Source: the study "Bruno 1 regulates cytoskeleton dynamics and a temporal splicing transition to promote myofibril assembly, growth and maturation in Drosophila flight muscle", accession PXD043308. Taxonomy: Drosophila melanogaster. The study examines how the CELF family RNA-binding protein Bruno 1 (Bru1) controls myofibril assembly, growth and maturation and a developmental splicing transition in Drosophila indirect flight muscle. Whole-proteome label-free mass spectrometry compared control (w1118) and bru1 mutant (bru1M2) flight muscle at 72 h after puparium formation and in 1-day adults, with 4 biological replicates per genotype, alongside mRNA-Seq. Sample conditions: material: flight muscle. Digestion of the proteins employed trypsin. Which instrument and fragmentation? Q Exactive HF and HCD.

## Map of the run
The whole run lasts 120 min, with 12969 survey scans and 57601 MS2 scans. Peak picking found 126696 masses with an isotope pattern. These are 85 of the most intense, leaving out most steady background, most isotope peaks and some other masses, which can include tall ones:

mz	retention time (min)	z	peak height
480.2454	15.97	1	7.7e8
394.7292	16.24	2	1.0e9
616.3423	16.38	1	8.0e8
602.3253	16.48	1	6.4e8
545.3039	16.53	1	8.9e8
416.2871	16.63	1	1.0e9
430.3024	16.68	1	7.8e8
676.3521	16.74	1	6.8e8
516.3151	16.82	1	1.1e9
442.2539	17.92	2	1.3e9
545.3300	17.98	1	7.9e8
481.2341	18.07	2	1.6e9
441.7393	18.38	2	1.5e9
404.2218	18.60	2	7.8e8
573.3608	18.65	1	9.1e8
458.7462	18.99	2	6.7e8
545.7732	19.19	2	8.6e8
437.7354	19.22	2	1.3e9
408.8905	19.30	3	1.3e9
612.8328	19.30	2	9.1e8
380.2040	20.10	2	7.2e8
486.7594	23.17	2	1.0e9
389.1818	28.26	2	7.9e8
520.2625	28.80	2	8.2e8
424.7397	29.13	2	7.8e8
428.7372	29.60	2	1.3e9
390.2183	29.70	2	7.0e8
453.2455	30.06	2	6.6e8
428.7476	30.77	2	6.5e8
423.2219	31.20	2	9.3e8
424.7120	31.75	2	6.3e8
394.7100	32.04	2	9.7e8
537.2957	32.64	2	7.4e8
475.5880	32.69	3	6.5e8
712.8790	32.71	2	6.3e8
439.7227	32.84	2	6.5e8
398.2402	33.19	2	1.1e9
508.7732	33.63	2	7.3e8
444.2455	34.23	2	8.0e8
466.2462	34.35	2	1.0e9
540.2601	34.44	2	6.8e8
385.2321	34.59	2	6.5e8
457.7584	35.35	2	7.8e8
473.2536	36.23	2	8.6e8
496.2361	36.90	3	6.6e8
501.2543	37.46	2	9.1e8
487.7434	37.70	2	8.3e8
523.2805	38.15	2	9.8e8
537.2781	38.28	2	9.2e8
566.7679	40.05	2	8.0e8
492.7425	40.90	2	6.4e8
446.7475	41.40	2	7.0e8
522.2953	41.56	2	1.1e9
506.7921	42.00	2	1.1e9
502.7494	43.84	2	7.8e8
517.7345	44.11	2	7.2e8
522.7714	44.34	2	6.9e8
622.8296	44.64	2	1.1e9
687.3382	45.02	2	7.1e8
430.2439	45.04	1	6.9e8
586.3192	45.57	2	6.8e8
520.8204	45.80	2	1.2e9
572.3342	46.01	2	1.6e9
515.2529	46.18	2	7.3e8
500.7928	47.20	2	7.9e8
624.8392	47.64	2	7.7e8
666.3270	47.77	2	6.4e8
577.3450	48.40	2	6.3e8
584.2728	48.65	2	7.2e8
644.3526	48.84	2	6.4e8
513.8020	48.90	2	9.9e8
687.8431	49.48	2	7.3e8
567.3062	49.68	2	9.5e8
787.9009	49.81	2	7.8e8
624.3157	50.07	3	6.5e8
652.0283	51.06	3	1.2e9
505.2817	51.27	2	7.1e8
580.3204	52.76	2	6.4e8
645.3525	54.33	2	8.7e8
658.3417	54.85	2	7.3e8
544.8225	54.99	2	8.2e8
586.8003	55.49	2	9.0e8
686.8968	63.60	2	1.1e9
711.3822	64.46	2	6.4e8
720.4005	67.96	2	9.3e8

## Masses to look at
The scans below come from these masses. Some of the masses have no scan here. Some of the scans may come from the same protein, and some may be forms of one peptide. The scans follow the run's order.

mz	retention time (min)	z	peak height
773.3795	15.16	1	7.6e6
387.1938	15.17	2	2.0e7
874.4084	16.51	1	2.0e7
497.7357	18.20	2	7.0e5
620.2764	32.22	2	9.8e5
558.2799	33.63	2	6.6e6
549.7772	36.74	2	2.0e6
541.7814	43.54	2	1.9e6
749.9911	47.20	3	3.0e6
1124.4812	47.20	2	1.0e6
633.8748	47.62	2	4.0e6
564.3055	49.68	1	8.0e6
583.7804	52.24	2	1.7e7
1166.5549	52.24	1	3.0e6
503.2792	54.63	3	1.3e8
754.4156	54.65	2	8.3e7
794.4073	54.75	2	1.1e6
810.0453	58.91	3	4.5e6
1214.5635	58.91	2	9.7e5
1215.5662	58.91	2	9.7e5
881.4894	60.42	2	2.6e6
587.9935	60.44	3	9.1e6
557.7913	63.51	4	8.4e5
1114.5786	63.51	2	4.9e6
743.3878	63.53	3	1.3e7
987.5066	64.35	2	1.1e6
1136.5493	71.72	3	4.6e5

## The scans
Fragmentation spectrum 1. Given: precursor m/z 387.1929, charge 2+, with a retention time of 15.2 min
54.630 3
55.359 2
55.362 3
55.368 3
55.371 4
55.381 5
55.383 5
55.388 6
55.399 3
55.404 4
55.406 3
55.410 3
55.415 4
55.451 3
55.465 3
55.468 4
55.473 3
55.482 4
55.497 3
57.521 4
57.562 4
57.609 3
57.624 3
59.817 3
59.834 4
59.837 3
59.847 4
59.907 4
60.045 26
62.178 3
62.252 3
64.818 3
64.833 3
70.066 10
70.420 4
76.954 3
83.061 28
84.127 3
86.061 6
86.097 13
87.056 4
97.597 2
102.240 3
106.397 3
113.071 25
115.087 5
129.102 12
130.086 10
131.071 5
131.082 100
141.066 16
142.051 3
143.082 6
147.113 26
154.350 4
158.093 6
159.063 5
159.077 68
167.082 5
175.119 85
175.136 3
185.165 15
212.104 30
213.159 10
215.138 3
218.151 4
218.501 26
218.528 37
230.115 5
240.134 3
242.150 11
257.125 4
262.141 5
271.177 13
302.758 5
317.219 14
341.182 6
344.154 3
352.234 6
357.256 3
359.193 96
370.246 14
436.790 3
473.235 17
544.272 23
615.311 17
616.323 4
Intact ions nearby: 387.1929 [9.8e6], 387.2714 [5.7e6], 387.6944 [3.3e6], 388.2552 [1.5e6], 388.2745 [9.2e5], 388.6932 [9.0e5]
Proposed peptide: ASAANPDK (confident)
Protein: Succinate dehydrogenase [ubiquinone] flavoprotein subunit, mitochondrial (SdhA, Q94523)
Fragment matches:
- 60.045: imm(S)
- 70.066: imm(P)
- 87.056: imm(N)
- 115.087: internal AA-CO
- 129.102: y1-H2O
- 130.086: y1-NH3
- 131.082: a2
- 141.066: b2-H2O
- 143.082: internal AA
- 147.113: y1
- 159.077: b2
- 212.104: b3-H2O
- 230.115: b3
- 257.125: internal AAN
- 262.141: y2
- 341.182: y3-H2O
- 344.154: internal SAAN
- 359.193: y3
- 473.235: y4
- 544.272: y5
- 615.311: y6

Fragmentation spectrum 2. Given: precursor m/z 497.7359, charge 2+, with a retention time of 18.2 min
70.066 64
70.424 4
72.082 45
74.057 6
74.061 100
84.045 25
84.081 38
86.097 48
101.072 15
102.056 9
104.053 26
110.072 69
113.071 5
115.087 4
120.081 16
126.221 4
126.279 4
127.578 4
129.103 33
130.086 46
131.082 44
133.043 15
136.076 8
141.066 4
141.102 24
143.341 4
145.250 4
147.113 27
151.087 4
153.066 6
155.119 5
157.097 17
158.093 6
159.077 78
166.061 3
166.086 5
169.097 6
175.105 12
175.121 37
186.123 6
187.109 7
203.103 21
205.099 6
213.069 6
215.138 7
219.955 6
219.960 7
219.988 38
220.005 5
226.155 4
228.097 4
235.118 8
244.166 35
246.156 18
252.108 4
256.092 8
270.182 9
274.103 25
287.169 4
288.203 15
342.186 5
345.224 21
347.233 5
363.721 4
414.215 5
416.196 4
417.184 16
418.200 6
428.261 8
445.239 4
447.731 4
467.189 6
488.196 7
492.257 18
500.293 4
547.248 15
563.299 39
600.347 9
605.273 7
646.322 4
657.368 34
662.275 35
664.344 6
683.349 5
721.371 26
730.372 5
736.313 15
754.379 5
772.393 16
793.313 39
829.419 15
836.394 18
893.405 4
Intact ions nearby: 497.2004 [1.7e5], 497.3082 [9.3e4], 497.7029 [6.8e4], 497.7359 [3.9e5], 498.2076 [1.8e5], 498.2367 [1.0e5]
Proposed peptide: TGDGTAM(+15.99)VAR (confident)
Protein: Succinate dehydrogenase [ubiquinone] flavoprotein subunit, mitochondrial (SdhA, Q94523)
Fragment matches:
- 72.082: imm(V)
- 74.061: a1
- 104.053: imm(M)
- 131.082: a2
- 141.066: b2-H2O
- 158.093: y1-NH3
- 159.077: b2
- 175.121: y1
- 246.156: y2
- 256.092: b3-H2O
- 274.103: b3
- 345.224: y3
- 428.261: y4-CH4SO
- 492.257: y4
- 563.299: y5
- 600.347: y6-CH4SO
- 657.368: y7-CH4SO
- 664.344: y6
- 721.371: y7
- 772.393: y8-CH4SO
- 829.419: y9-CH4SO
- 836.394: y8
- 893.405: y9

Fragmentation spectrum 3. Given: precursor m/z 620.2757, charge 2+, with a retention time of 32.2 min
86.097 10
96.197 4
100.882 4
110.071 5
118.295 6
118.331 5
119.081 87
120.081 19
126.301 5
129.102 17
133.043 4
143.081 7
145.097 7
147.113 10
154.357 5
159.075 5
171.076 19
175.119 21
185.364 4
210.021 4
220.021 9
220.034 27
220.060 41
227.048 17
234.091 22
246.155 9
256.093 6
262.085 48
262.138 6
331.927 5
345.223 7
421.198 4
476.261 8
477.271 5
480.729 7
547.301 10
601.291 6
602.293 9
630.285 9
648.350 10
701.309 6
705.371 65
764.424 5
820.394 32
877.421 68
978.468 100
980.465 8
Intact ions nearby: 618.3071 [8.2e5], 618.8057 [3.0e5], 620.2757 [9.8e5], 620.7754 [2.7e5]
Relative to scan 2, the neutral mass is about 245.08 Da heavier. Shared peaks include scan 2's y1, y2 and y3.
Proposed peptide: TC(+57.02)TGDGTAMVAR (confident)
Protein: Succinate dehydrogenase [ubiquinone] flavoprotein subunit, mitochondrial (SdhA, Q94523)
Fragment matches:
- 133.043: imm(C(cam))
- 159.075: internal TG
- 175.119: y1
- 234.091: a2
- 246.155: y2
- 262.085: b2
- 345.223: y3
- 476.261: y4
- 480.729: y10-H2O²⁺
- 547.301: y5
- 648.350: y6
- 705.371: y7
- 820.394: y8
- 877.421: y9
- 978.468: y10

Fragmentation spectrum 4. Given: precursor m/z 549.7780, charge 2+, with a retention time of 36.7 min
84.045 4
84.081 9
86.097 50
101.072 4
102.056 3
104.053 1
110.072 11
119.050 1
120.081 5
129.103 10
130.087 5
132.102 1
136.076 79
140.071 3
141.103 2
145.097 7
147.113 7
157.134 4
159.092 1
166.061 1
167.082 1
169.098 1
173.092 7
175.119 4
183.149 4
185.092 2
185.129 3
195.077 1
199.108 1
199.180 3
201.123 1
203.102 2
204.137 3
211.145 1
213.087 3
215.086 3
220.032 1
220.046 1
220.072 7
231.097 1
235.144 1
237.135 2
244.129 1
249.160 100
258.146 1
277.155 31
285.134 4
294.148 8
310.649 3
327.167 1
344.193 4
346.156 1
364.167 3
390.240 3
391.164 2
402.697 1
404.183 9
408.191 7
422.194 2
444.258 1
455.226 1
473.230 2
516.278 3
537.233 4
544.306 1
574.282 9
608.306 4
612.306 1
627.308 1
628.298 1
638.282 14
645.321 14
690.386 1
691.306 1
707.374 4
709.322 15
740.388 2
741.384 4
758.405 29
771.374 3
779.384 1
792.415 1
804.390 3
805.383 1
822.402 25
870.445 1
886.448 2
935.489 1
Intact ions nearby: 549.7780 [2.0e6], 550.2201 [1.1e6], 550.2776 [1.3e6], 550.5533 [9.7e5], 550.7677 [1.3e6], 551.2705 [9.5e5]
Proposed peptide: YILATENM(+15.99)K (confident)
Protein: FI07257p (mRpL2-RA, B5RJ52)
Fragment matches:
- 84.045: imm(E-H2O)
- 84.081: imm(K-NH3)
- 86.097: imm(L/I)
- 102.056: imm(E)
- 104.053: imm(M)
- 129.103: y1-H2O
- 130.087: y1-NH3
- 136.076: imm(Y)
- 145.097: internal AT-CO
- 147.113: y1
- 157.134: internal LA-CO
- 173.092: internal AT
- 185.129: internal LA
- 203.102: internal TE-CO
- 213.087: internal TE-H2O
- 231.097: internal TE
- 249.160: a2
- 277.155: b2
- 294.148: y2
- 344.193: y3-CH4SO
- 346.156: y6-H2O²⁺
- 390.240: b3
- 391.164: y3-NH3
- 402.697: y7-H2O²⁺
- 408.191: y3
- 537.233: y4
- 574.282: y5-CH4SO
- 638.282: y5
- 645.321: y6-CH4SO
- 691.306: y6-H2O
- 709.322: y6
- 758.405: y7-CH4SO
- 804.390: y7-H2O
- 805.383: y7-NH3
- 822.402: y7
- 935.489: y8

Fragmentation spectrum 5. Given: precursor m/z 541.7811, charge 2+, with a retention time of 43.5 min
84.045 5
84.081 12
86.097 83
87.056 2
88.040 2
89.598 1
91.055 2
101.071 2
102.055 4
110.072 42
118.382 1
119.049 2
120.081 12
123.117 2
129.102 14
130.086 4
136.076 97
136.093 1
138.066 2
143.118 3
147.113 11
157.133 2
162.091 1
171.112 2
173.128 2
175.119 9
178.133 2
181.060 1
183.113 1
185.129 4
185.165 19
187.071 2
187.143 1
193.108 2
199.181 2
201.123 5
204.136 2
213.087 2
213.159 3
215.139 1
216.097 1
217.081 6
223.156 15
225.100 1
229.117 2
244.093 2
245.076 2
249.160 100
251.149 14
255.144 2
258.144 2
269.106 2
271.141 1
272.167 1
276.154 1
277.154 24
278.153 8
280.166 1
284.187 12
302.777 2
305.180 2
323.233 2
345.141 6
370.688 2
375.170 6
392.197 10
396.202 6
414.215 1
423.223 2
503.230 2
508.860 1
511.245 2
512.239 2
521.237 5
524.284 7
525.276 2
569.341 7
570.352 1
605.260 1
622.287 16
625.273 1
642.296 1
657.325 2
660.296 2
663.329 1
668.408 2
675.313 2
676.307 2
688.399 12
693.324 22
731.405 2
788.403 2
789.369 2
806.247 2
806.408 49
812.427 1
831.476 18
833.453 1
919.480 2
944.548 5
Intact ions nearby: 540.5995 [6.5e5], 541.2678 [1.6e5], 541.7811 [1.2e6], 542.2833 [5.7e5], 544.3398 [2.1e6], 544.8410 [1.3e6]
Relative to scan 4, the neutral mass is about 15.99 Da lighter. The peaks in common include scan 4's b2 and y1. Shifted by that mass: scan 4's y2 to 278.153, y3 to 392.197, y4 to 521.237, y5 to 622.287, y6 to 693.324.
Proposed peptide: YILATENMK (confident)
Protein: FI07257p (mRpL2-RA, B5RJ52)
Fragment matches:
- 84.045: imm(E-H2O)
- 84.081: imm(K-NH3)
- 86.097: imm(L/I)
- 87.056: imm(N)
- 102.055: imm(E)
- 129.102: y1-H2O
- 130.086: y1-NH3
- 136.076: imm(Y)
- 147.113: y1
- 157.133: internal LA-CO
- 185.129: internal LA
- 216.097: internal EN-CO
- 244.093: internal EN
- 249.160: a2
- 277.154: b2
- 278.153: y2
- 345.141: internal TEN
- 375.170: y3-NH3
- 392.197: y3
- 503.230: y4-H2O
- 521.237: y4
- 605.260: y5-NH3
- 622.287: y5
- 675.313: y6-H2O
- 693.324: y6
- 788.403: y7-H2O
- 806.408: y7

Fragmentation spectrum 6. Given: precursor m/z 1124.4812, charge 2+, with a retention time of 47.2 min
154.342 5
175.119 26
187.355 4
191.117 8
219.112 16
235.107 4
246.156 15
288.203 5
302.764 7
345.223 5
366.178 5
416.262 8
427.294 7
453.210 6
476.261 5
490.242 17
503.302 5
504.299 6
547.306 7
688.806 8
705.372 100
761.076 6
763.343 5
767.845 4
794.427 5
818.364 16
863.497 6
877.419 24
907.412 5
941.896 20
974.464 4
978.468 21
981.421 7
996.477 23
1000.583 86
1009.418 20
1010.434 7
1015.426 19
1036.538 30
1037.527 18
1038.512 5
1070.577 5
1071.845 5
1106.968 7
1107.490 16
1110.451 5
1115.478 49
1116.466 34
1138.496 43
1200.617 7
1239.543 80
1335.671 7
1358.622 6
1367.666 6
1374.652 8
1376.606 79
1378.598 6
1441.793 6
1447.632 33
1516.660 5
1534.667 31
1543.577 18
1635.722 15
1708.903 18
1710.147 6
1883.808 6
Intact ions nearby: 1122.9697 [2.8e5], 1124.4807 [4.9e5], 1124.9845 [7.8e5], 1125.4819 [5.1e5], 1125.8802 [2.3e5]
Against scan 3, the neutral mass is about 1008.41 Da heavier. The peaks in common include scan 3's y1, y2, y3, y4, y5, y7, y9 and y10.
Proposed peptide: AFFSC(+57.02)TSAHTC(+57.02)TGDGTAMVAR (confident)
Protein: Succinate dehydrogenase [ubiquinone] flavoprotein subunit, mitochondrial (SdhA, Q94523)
Fragment matches:
- 175.119: y1
- 191.117: a2
- 219.112: b2
- 235.107: internal FS
- 246.156: y2
- 345.223: y3
- 366.178: b3
- 453.210: b4
- 476.261: y4
- 547.306: y5
- 688.806: y13²⁺
- 705.372: y7
- 767.845: y15²⁺
- 818.364: y16²⁺
- 877.419: y9
- 941.896: y18²⁺
- 978.468: y10
- 981.421: a9
- 1009.418: b9
- 1015.426: y19²⁺
- 1110.451: b10
- 1115.478: p-H2O²⁺
- 1138.496: y11
- 1239.543: y12
- 1376.606: y13
- 1447.632: y14
- 1516.660: y15-H2O
- 1534.667: y15
- 1543.577: b14
- 1635.722: y16

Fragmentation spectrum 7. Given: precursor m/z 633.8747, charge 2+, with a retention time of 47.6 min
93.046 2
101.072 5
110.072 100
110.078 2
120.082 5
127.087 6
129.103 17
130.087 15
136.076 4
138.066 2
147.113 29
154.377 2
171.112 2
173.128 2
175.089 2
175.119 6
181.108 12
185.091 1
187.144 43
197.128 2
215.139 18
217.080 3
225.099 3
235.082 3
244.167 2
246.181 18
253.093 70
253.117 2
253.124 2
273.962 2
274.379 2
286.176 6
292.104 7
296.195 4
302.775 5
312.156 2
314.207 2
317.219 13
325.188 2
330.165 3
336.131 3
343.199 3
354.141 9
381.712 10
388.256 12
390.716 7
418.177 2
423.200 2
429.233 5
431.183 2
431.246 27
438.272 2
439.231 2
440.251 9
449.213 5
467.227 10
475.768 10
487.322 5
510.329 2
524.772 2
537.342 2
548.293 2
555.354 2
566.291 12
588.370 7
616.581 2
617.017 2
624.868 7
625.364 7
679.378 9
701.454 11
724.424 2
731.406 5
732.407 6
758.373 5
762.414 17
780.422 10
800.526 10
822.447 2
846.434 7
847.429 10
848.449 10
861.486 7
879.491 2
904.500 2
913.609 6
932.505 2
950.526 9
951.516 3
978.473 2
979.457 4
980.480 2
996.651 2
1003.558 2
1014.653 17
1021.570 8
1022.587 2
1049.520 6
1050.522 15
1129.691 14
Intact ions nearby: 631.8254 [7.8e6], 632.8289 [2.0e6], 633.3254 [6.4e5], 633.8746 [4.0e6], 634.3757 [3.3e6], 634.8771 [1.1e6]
Proposed peptide: HDTLVLTVAAVK (confident)
Protein: Large ribosomal subunit protein uL4m (mRpL4, Q9V3D0)
Fragment matches:
- 110.072: imm(H)
- 129.103: y1-H2O
- 130.087: y1-NH3
- 147.113: y1
- 171.112: internal VA
- 187.144: internal TL-CO
- 197.128: internal TL-H2O
- 215.139: internal TL
- 217.080: internal DT
- 225.099: a2
- 235.082: b2-H2O
- 246.181: y2
- 253.093: b2
- 286.176: y6-NH3²⁺
- 296.195: internal TLV-H2O
- 312.156: internal DTL-H2O
- 314.207: internal TLV
- 317.219: y3
- 330.165: internal DTL
- 336.131: b3-H2O
- 343.199: internal TVAA
- 354.141: b3
- 381.712: b7-H2O²⁺
- 388.256: y4
- 390.716: b7²⁺
- 429.233: internal DTLV
- 431.246: b8-H2O²⁺
- 439.231: a4
- 440.251: b8²⁺
- 449.213: b4-H2O
- 467.227: b4
- 475.768: b9²⁺
- 487.322: y5
- 566.291: b5
- 588.370: y6
- 624.868: p-H2O²⁺
- 625.364: p-NH3²⁺
- 679.378: b6
- 701.454: y7
- 762.414: b7-H2O
- 780.422: b7
- 800.526: y8
- 861.486: b8-H2O
- 879.491: b8
- 913.609: y9
- 950.526: b9
- 996.651: y10-H2O
- 1003.558: b10-H2O
- 1014.653: y10
- 1021.570: b10
- 1129.691: y11

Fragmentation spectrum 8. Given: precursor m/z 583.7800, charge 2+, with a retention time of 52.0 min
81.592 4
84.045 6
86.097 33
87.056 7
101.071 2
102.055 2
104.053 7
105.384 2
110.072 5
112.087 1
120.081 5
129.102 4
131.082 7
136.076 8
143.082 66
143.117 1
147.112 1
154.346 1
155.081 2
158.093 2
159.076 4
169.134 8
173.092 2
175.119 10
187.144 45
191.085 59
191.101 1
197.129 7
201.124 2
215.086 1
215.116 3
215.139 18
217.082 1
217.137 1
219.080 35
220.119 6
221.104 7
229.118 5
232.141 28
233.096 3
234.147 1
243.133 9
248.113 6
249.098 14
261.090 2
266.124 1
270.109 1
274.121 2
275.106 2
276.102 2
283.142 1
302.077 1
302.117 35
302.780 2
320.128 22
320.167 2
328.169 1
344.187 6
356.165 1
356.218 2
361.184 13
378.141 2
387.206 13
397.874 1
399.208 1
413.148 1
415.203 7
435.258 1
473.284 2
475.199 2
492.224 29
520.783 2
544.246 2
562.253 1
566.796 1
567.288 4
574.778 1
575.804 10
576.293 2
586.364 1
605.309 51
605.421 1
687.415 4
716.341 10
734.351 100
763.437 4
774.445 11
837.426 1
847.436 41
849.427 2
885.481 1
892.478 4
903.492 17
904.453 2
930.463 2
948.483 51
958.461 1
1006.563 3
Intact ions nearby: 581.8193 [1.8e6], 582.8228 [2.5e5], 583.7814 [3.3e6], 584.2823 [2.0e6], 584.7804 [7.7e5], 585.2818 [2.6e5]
Proposed peptide: SMTIEIMEGR (confident)
Protein: Succinate dehydrogenase [ubiquinone] flavoprotein subunit, mitochondrial (SdhA, Q94523)
Fragment matches:
- 84.045: imm(E-H2O)
- 86.097: imm(L/I)
- 102.055: imm(E)
- 104.053: imm(M)
- 112.087: imm(R-NH3)
- 158.093: y1-NH3
- 175.119: y1
- 187.144: internal TI-CO
- 191.085: a2
- 197.129: internal TI-H2O
- 215.086: internal MT-H2O
- 215.116: y2-NH3
- 215.139: internal TI
- 219.080: b2
- 232.141: y2
- 233.096: internal MT
- 243.133: internal IE
- 261.090: internal ME
- 302.117: b3-H2O
- 320.128: b3
- 356.218: internal IEI
- 361.184: y3
- 415.203: b4-H2O
- 475.199: y4-NH3
- 492.224: y4
- 544.246: b5-H2O
- 562.253: b5
- 574.778: p-H2O²⁺
- 605.309: y5
- 716.341: y6-H2O
- 734.351: y6
- 847.436: y7
- 948.483: y8

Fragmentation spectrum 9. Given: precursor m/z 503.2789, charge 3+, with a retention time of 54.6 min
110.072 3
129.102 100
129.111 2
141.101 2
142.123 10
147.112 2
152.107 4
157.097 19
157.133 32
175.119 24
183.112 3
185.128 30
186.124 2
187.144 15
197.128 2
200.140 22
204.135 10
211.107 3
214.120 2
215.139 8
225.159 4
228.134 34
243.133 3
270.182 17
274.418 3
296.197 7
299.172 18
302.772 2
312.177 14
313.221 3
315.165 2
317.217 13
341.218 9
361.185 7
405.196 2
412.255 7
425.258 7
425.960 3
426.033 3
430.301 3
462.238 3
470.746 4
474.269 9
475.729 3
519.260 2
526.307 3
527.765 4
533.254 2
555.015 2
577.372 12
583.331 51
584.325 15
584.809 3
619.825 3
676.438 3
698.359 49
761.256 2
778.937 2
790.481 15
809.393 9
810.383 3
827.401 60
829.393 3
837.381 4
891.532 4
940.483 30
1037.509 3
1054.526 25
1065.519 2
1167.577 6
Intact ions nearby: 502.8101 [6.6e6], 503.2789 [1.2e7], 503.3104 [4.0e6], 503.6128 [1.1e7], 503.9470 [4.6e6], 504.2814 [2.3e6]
Proposed peptide: GVLALNLEDGTLHR (confident)
Protein: Succinate dehydrogenase [ubiquinone] flavoprotein subunit, mitochondrial (SdhA, Q94523)
Fragment matches:
- 110.072: imm(H)
- 129.102: a2
- 157.097: b2
- 157.133: internal LA-CO
- 175.119: y1
- 185.128: internal LA
- 200.140: internal LN-CO
- 228.134: internal LN
- 243.133: internal LE
- 270.182: b3
- 299.172: internal ALN
- 312.177: y2
- 313.221: a4
- 341.218: b4
- 405.196: y7-H2O²⁺
- 412.255: internal LALN
- 425.258: y3
- 470.746: y8²⁺
- 526.307: y4
- 527.765: y9²⁺
- 583.331: y5
- 619.825: y11²⁺
- 698.359: y6
- 809.393: y7-H2O
- 827.401: y7
- 940.483: y8
- 1037.509: y9-NH3
- 1054.526: y9
Apparently also in the isolation window: LTNVFIIGK, charge 2, m/z 502.81; its peaks: y1 147.112, y2 204.135, b2 215.139, y3 317.217, y4 430.301, y5 577.372, y6 676.438, y7 790.481, y8 891.532

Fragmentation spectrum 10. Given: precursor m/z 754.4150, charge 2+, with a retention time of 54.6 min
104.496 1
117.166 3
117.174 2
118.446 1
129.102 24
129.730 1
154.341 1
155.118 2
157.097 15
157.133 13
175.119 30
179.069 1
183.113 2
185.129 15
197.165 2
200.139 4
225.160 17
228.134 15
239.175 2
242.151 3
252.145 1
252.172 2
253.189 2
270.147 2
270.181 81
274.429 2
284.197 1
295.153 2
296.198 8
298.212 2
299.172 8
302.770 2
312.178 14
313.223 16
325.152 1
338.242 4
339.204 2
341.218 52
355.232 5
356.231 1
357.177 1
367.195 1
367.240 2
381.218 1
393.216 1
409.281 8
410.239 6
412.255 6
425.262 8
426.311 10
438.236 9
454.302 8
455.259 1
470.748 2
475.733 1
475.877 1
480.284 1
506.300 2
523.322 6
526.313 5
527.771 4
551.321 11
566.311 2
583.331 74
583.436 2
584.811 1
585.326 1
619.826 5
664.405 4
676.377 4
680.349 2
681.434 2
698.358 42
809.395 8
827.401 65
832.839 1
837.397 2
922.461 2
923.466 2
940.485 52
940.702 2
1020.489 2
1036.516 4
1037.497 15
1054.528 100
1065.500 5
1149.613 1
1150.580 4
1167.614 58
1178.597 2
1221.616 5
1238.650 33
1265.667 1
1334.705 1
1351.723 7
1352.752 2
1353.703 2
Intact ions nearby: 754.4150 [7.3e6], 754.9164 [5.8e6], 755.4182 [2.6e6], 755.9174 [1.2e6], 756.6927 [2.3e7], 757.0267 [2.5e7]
Same neutral mass as scan 9, in a different charge state and at about the same time. The peaks in common include scan 9's y5, y6, y7, y8, y8²⁺, y9, y9²⁺ and y11²⁺.
Proposed peptide: GVLALNLEDGTLHR (confident)
Protein: Succinate dehydrogenase [ubiquinone] flavoprotein subunit, mitochondrial (SdhA, Q94523)
Fragment matches:
- 129.102: a2
- 157.097: b2
- 157.133: internal LA-CO
- 175.119: y1
- 185.129: internal LA
- 200.139: internal LN-CO
- 228.134: internal LN
- 252.172: b3-H2O
- 270.181: b3
- 284.197: internal VLA
- 295.153: y2-NH3
- 298.212: internal LAL
- 299.172: internal ALN
- 312.178: y2
- 313.223: a4
- 341.218: b4
- 357.177: internal NLE
- 412.255: internal LALN
- 425.262: y3
- 454.302: b5
- 470.748: y8²⁺
- 526.313: y4
- 527.771: y9²⁺
- 551.321: b6-NH3
- 583.331: y5
- 619.826: y11²⁺
- 664.405: b7-NH3
- 680.349: y6-H2O
- 681.434: b7
- 698.358: y6
- 809.395: y7-H2O
- 827.401: y7
- 923.466: y8-NH3
- 940.485: y8
- 1036.516: y9-H2O
- 1037.497: y9-NH3
- 1054.528: y9
- 1150.580: y10-NH3
- 1167.614: y10
- 1221.616: y11-NH3
- 1238.650: y11
- 1334.705: y12-NH3
- 1351.723: y12

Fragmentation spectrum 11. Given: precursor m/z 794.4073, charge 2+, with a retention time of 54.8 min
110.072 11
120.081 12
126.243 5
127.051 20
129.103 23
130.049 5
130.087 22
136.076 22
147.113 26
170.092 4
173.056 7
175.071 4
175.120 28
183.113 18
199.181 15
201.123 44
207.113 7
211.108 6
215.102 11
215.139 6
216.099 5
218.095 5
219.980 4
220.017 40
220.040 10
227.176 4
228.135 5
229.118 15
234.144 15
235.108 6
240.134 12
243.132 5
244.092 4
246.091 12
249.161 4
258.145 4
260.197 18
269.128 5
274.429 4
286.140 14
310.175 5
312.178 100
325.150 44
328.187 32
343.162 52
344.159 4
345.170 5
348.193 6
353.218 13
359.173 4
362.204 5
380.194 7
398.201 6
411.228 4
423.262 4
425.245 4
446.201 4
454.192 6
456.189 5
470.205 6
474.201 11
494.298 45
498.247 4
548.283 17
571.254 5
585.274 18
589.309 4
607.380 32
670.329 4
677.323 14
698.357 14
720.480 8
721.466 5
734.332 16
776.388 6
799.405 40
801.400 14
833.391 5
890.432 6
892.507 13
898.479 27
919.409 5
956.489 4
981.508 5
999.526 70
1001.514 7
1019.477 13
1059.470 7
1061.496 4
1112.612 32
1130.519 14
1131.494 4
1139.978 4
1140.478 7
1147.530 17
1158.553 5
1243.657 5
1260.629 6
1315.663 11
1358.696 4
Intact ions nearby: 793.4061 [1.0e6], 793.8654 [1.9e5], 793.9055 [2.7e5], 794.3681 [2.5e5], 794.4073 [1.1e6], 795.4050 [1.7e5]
Proposed peptide: VDIIQENVEWQSK (confident)
Protein: Large ribosomal subunit protein uL4m (mRpL4, Q9V3D0)
Fragment matches:
- 129.103: y1-H2O
- 130.087: y1-NH3
- 147.113: y1
- 215.102: b2
- 234.144: y2
- 310.175: b3-H2O
- 328.187: b3
- 362.204: y3
- 380.194: y6-NH3²⁺
- 423.262: b4-H2O
- 548.283: y4
- 677.323: y5
- 776.388: y6
- 890.432: y7
- 1019.477: y8
- 1130.519: y9-NH3
- 1147.530: y9
- 1260.629: y10
Apparently also in the isolation window: EVNMLTVTLSADHR, charge 2, m/z 793.40; its peaks: y1 175.120, b2 229.118, y2 312.178, b3 343.162, b4 474.201, y5 585.274, y6 698.357, y7 799.405, y9 999.526

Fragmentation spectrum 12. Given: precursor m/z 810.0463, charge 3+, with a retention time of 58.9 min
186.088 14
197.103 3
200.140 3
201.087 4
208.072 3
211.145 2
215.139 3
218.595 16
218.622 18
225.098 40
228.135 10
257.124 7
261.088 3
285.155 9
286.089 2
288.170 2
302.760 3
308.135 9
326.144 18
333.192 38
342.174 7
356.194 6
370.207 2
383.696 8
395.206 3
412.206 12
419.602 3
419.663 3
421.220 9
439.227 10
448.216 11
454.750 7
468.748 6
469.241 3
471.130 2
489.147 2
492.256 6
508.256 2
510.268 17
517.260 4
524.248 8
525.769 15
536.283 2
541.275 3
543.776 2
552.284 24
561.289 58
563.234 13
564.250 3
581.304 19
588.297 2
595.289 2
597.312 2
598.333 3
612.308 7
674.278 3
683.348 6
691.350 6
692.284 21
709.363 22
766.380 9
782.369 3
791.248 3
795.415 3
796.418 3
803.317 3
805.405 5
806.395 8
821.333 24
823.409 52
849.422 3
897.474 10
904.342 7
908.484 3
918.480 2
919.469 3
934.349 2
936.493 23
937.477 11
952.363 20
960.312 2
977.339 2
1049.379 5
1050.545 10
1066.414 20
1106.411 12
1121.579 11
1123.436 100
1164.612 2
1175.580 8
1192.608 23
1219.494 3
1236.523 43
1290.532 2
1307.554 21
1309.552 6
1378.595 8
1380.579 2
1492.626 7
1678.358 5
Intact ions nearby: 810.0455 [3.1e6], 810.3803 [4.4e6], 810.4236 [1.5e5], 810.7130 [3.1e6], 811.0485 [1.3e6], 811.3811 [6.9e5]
Proposed peptide: SHTIAAQGGINAALGNMEEDDWK (confident)
Protein: Succinate dehydrogenase [ubiquinone] flavoprotein subunit, mitochondrial (SdhA, Q94523)
Fragment matches:
- 186.088: internal QG
- 197.103: a2
- 200.140: internal IN-CO
- 215.139: internal TI
- 225.098: b2
- 228.135: internal IN
- 257.124: internal AQG
- 261.088: internal ME
- 285.155: internal GIN
- 308.135: b3-H2O
- 326.144: b3
- 333.192: y2
- 342.174: internal GGIN
- 356.194: internal QGGI
- 370.207: internal INAA
- 383.696: b8²⁺
- 412.206: b9²⁺
- 421.220: b4-H2O
- 439.227: b4
- 448.216: y3
- 468.748: b10²⁺
- 489.147: internal EEDD
- 492.256: b5-H2O
- 510.268: b5
- 517.260: b11-NH3²⁺
- 525.769: b11²⁺
- 552.284: b12-H2O²⁺
- 561.289: b12²⁺
- 581.304: b6
- 588.297: b13-NH3²⁺
- 674.278: y5-H2O
- 691.350: b7-H2O
- 692.284: y5
- 709.363: b7
- 766.380: b8
- 795.415: a9
- 803.317: y6-H2O
- 805.405: b9-H2O
- 821.333: y6
- 823.409: b9
- 918.480: b10-H2O
- 919.469: b10-NH3
- 934.349: y7-H2O
- 936.493: b10
- 952.363: y7
- 1049.379: y8-NH3
- 1050.545: b11
- 1066.414: y8
- 1106.411: y9-NH3
- 1121.579: b12
- 1123.436: y9
- 1164.612: a13
- 1175.580: b13-NH3
- 1192.608: b13
- 1219.494: y10-NH3
- 1236.523: y10
- 1290.532: y11-NH3
- 1307.554: y11
- 1378.595: y12
- 1492.626: y13

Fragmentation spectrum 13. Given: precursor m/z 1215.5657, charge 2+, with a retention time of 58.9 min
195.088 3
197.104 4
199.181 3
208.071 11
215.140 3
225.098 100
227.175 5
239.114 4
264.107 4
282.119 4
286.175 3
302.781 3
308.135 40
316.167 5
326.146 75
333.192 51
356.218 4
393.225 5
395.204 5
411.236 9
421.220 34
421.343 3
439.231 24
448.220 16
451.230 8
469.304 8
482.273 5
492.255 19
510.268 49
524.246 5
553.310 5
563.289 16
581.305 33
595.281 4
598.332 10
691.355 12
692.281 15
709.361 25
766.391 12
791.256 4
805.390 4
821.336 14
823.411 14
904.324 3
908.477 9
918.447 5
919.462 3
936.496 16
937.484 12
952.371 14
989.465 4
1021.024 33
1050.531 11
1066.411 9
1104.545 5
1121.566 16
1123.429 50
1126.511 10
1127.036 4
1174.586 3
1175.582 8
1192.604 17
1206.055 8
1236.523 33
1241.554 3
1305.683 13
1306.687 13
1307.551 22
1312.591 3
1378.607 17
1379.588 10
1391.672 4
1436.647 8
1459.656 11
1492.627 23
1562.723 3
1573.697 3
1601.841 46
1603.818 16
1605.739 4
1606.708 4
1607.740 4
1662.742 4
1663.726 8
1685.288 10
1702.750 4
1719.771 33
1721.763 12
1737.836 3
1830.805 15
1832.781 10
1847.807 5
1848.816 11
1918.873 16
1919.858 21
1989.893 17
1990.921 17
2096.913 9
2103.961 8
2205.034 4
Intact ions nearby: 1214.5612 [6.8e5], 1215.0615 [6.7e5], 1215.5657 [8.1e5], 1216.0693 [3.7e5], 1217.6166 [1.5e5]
Proposed peptide: SHTIAAQGGINAALGNMEEDDWK isolated at M+2 (confident)
Protein: Succinate dehydrogenase [ubiquinone] flavoprotein subunit, mitochondrial (SdhA, Q94523)
Fragment matches:
- 197.104: a2
- 215.140: internal TI
- 225.098: b2
- 239.114: internal HT
- 286.175: internal TIA
- 308.135: b3-H2O
- 316.167: y2-NH3
- 326.146: b3
- 333.192: y2
- 411.236: a4
- 421.220: b4-H2O
- 439.231: b4
- 448.220: y3
- 482.273: a5
- 492.255: b5-H2O
- 510.268: b5
- 553.310: a6
- 563.289: b6-H2O
- 581.305: b6
- 691.355: b7-H2O
- 692.281: y5
- 709.361: b7
- 766.391: b8
- 805.390: b9-H2O
- 821.336: y6
- 823.411: b9
- 919.462: b10-NH3
- 936.496: b10
- 952.371: y7
- 1050.531: b11
- 1066.411: y8
- 1104.545: b12-NH3
- 1121.566: b12
- 1123.429: y9
- 1174.586: b13-H2O
- 1175.582: b13-NH3
- 1192.604: b13
- 1206.055: p-NH3²⁺
- 1236.523: y10
- 1305.683: b14
- 1306.687: b14 iso1
- 1307.551: y11
- 1378.607: y12
- 1492.627: y13
- 1605.739: y14
- 1662.742: y15
- 1702.750: y16-NH3
- 1719.771: y16
- 1830.805: y17-NH3
- 1847.807: y17
- 1848.816: y17 iso1
- 1918.873: y18
- 1989.893: y19

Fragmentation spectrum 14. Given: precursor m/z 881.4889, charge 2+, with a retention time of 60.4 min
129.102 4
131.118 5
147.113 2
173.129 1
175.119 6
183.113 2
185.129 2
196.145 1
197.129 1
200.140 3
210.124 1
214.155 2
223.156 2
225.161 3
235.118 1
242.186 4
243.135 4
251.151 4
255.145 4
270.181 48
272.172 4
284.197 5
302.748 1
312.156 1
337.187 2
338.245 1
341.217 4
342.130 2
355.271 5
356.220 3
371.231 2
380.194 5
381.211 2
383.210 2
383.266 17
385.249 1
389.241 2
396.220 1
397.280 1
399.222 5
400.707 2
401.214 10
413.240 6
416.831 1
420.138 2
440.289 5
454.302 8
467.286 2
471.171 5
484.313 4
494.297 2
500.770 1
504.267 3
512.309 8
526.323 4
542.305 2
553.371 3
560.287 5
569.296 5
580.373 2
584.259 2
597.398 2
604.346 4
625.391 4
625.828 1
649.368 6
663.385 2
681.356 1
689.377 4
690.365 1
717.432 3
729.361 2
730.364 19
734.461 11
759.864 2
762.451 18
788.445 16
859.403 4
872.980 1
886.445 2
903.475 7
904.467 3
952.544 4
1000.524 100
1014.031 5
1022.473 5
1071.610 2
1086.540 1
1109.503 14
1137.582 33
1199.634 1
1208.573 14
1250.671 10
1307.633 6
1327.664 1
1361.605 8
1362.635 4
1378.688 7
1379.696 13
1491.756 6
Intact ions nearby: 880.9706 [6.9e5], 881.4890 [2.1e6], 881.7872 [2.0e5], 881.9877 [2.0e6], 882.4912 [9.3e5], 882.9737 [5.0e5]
Proposed peptide: VGLIELHPDVFAAQPR (confident)
Protein: Large ribosomal subunit protein uL4m (mRpL4, Q9V3D0)
Fragment matches:
- 129.102: a2
- 175.119: y1
- 223.156: internal LH-CO
- 235.118: internal HP
- 242.186: a3
- 243.135: internal IE
- 251.151: internal LH
- 255.145: y2-NH3
- 270.181: b3
- 272.172: y2
- 284.197: internal GLI
- 312.156: internal PDV
- 355.271: a4
- 356.220: internal LIE
- 380.194: internal ELH
- 383.210: y3-NH3
- 383.266: b4
- 413.240: internal GLIE
- 484.313: a5
- 494.297: b5-H2O
- 500.770: y9²⁺
- 512.309: b5
- 542.305: y5
- 560.287: y10-H2O²⁺
- 569.296: y10²⁺
- 597.398: a6
- 625.391: b6
- 625.828: y11²⁺
- 681.356: y12-H2O²⁺
- 689.377: y6
- 690.365: y12²⁺
- 734.461: a7
- 762.451: b7
- 788.445: y7
- 872.980: p-NH3²⁺
- 886.445: y8-NH3
- 903.475: y8
- 1000.524: y9
- 1137.582: y10
- 1250.671: y11
- 1379.696: y12

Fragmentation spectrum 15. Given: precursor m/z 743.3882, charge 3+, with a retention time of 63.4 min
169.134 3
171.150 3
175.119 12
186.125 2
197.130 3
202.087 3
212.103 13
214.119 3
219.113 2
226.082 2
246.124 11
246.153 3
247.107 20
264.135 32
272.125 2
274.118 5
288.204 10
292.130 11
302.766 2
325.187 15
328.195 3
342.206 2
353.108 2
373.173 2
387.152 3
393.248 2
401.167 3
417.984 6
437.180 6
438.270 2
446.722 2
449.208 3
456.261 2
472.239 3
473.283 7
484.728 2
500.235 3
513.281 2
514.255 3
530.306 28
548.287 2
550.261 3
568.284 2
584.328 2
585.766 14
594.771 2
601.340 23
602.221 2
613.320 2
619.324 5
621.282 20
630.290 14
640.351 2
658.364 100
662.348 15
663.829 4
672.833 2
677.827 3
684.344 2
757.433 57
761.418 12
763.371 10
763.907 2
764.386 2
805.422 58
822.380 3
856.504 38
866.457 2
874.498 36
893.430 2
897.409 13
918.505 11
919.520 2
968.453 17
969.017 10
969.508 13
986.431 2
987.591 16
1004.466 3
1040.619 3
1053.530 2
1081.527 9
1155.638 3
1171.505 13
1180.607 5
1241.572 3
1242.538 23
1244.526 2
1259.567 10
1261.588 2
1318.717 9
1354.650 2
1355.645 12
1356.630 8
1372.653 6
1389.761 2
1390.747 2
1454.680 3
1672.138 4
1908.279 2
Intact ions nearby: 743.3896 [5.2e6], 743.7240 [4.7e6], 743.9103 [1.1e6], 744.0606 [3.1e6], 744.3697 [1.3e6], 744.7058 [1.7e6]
Proposed peptide: QYPVVDHAYDAIVVGAGGAGLR (confident)
Protein: Succinate dehydrogenase [ubiquinone] flavoprotein subunit, mitochondrial (SdhA, Q94523)
Fragment matches:
- 169.134: internal PV-CO
- 175.119: y1
- 197.130: internal PV
- 264.135: a2
- 274.118: b2-H2O
- 288.204: y2
- 292.130: b2
- 328.195: y3-NH3
- 446.722: b8-H2O²⁺
- 456.261: y5-NH3
- 473.283: y5
- 513.281: y6-NH3
- 530.306: y6
- 548.287: internal PVVDH
- 585.766: b10-H2O²⁺
- 594.771: b10²⁺
- 601.340: y7
- 619.324: internal PVVDHA
- 621.282: b11-H2O²⁺
- 630.290: b11²⁺
- 658.364: y8
- 677.827: b12-H2O²⁺
- 684.344: b6-H2O
- 757.433: y9
- 763.907: y16²⁺
- 822.380: b7-NH3
- 856.504: y10
- 969.017: y20²⁺
- 1040.619: y12
- 1155.638: y13
- 1171.505: b10-NH3
- 1241.572: b11-H2O
- 1242.538: b11-NH3
- 1259.567: b11
- 1318.717: y14
- 1354.650: b12-H2O
- 1355.645: b12-NH3
- 1372.653: b12
- 1389.761: y15

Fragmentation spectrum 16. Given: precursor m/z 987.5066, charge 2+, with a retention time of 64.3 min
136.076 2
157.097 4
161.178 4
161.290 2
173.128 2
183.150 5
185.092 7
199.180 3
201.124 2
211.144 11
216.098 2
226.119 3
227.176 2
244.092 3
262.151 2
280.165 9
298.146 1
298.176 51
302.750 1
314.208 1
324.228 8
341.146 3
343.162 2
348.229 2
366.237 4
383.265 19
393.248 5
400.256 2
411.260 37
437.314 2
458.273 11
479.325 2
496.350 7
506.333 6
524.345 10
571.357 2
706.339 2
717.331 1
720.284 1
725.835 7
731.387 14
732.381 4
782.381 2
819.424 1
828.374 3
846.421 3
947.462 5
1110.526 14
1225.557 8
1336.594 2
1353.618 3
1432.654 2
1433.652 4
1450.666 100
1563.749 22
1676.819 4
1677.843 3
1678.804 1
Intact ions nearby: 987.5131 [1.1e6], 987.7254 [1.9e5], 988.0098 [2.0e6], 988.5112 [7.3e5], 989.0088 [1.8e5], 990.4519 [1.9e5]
Proposed peptide: SPLILPQDYTDC(+57.02)LPVSR (confident)
Protein: Large ribosomal subunit protein uL4m (mRpL4, Q9V3D0)
Fragment matches:
- 136.076: imm(Y)
- 157.097: a2
- 183.150: internal PL-CO
- 185.092: b2
- 199.180: internal LI-CO
- 211.144: internal PL
- 216.098: internal QD-CO
- 226.119: internal PQ
- 227.176: internal LI
- 244.092: internal QD
- 262.151: y2
- 280.165: b3-H2O
- 298.176: b3
- 324.228: internal PLI
- 341.146: internal PQD
- 383.265: a4
- 393.248: b4-H2O
- 411.260: b4
- 437.314: internal PLIL
- 458.273: y4
- 496.350: a5
- 506.333: b5-H2O
- 524.345: b5
- 571.357: y5
- 720.284: internal PQDYTD
- 725.835: y12²⁺
- 731.387: y6
- 782.381: y13²⁺
- 846.421: y7
- 947.462: y8
- 1110.526: y9
- 1225.557: y10
- 1336.594: y11-NH3
- 1353.618: y11
- 1432.654: y12-H2O
- 1433.652: y12-H2O iso1
- 1450.666: y12
- 1563.749: y13

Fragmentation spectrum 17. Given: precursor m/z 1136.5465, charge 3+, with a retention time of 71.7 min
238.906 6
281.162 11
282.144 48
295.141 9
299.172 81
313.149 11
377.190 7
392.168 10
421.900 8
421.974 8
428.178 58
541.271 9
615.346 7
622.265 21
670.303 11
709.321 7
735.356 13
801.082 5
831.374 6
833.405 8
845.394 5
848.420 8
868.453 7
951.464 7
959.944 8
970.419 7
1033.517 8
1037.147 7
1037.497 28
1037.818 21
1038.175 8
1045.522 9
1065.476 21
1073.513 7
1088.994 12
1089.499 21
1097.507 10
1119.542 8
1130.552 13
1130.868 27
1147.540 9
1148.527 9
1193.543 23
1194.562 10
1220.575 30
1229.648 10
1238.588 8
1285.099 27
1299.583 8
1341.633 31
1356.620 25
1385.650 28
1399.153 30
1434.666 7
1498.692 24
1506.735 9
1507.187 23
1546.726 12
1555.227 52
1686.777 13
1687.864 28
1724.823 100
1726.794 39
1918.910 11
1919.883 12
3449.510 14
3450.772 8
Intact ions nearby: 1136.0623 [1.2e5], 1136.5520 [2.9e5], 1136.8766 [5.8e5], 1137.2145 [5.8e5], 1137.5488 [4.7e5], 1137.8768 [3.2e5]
Proposed peptide: QGLPSQDLEFVQFH(+57.02)PTGIYGAGC(+57.02)LITEGC(+57.02)R (fairly confident)
Protein: Succinate dehydrogenase [ubiquinone] flavoprotein subunit, mitochondrial (SdhA, Q94523)
Fragment matches:
- 281.162: b3-H2O
- 282.144: b3-NH3
- 295.141: internal PSQ-H2O
- 299.172: b3
- 313.149: internal PSQ
- 392.168: y3
- 428.178: internal PSQD
- 622.265: y5
- 670.303: y12-NH3²⁺
- 709.321: b7-NH3
- 735.356: y6
- 833.405: b14-H2O²⁺
- 848.420: y7
- 959.944: y17²⁺
- 1037.147: y27³⁺
- 1065.476: y9
- 1088.994: y19-NH3²⁺
- 1089.499: y19-NH3²⁺ iso1
- 1097.507: y19²⁺
- 1130.552: p-H2O³⁺
- 1130.868: p-NH3³⁺
- 1193.543: y11
- 1220.575: y21²⁺
- 1285.099: y22²⁺
- 1341.633: y23²⁺
- 1356.620: y12
- 1399.153: y24²⁺
- 1546.726: y27-NH3²⁺
- 1555.227: y27²⁺
- 1724.823: y16
- 1918.910: y17

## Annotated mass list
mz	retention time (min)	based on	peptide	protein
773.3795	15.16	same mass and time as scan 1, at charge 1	ASAANPDK	SdhA
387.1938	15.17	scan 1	ASAANPDK	SdhA
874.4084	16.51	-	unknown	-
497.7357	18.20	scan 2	TGDGTAM(+15.99)VAR	SdhA
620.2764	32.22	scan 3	TC(+57.02)TGDGTAMVAR	SdhA
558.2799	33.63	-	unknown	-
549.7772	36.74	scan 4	YILATENM(+15.99)K	mRpL2-RA
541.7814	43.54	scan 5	YILATENMK	mRpL2-RA
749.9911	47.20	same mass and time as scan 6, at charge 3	AFFSC(+57.02)TSAHTC(+57.02)TGDGTAMVAR	SdhA
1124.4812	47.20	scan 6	AFFSC(+57.02)TSAHTC(+57.02)TGDGTAMVAR	SdhA
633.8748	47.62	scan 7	HDTLVLTVAAVK	mRpL4
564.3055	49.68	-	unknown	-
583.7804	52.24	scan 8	SMTIEIMEGR	SdhA
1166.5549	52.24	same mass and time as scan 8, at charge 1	SMTIEIMEGR	SdhA
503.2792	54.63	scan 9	GVLALNLEDGTLHR	SdhA
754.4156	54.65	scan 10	GVLALNLEDGTLHR	SdhA
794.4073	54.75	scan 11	VDIIQENVEWQSK	mRpL4
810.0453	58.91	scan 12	SHTIAAQGGINAALGNMEEDDWK	SdhA
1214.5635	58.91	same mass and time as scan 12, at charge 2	SHTIAAQGGINAALGNMEEDDWK	SdhA
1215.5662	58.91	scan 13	SHTIAAQGGINAALGNMEEDDWK isolated at M+2	SdhA
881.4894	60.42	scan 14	VGLIELHPDVFAAQPR	mRpL4
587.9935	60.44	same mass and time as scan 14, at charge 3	VGLIELHPDVFAAQPR	mRpL4
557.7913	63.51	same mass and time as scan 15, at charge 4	QYPVVDHAYDAIVVGAGGAGLR	SdhA
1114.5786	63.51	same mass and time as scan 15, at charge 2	QYPVVDHAYDAIVVGAGGAGLR	SdhA
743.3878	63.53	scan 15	QYPVVDHAYDAIVVGAGGAGLR	SdhA
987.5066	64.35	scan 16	SPLILPQDYTDC(+57.02)LPVSR	mRpL4
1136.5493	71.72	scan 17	QGLPSQDLEFVQFH(+57.02)PTGIYGAGC(+57.02)LITEGC(+57.02)R	SdhA

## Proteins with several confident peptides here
- Scans 1, 2, 3, 6, 8, 9, 10, 12, 13, 15 and 17: 9 peptides of Succinate dehydrogenase [ubiquinone] flavoprotein subunit, mitochondrial (SdhA, Q94523). These scans cover residues 40-47, 51-72, 95-117, 230-243, 259-309 and 343-352 of its 661 residues.
- Scans 7, 11, 14 and 16: 4 peptides of Large ribosomal subunit protein uL4m (mRpL4, Q9V3D0). These scans cover residues 45-61, 80-108 and 258-269 of its 296 residues.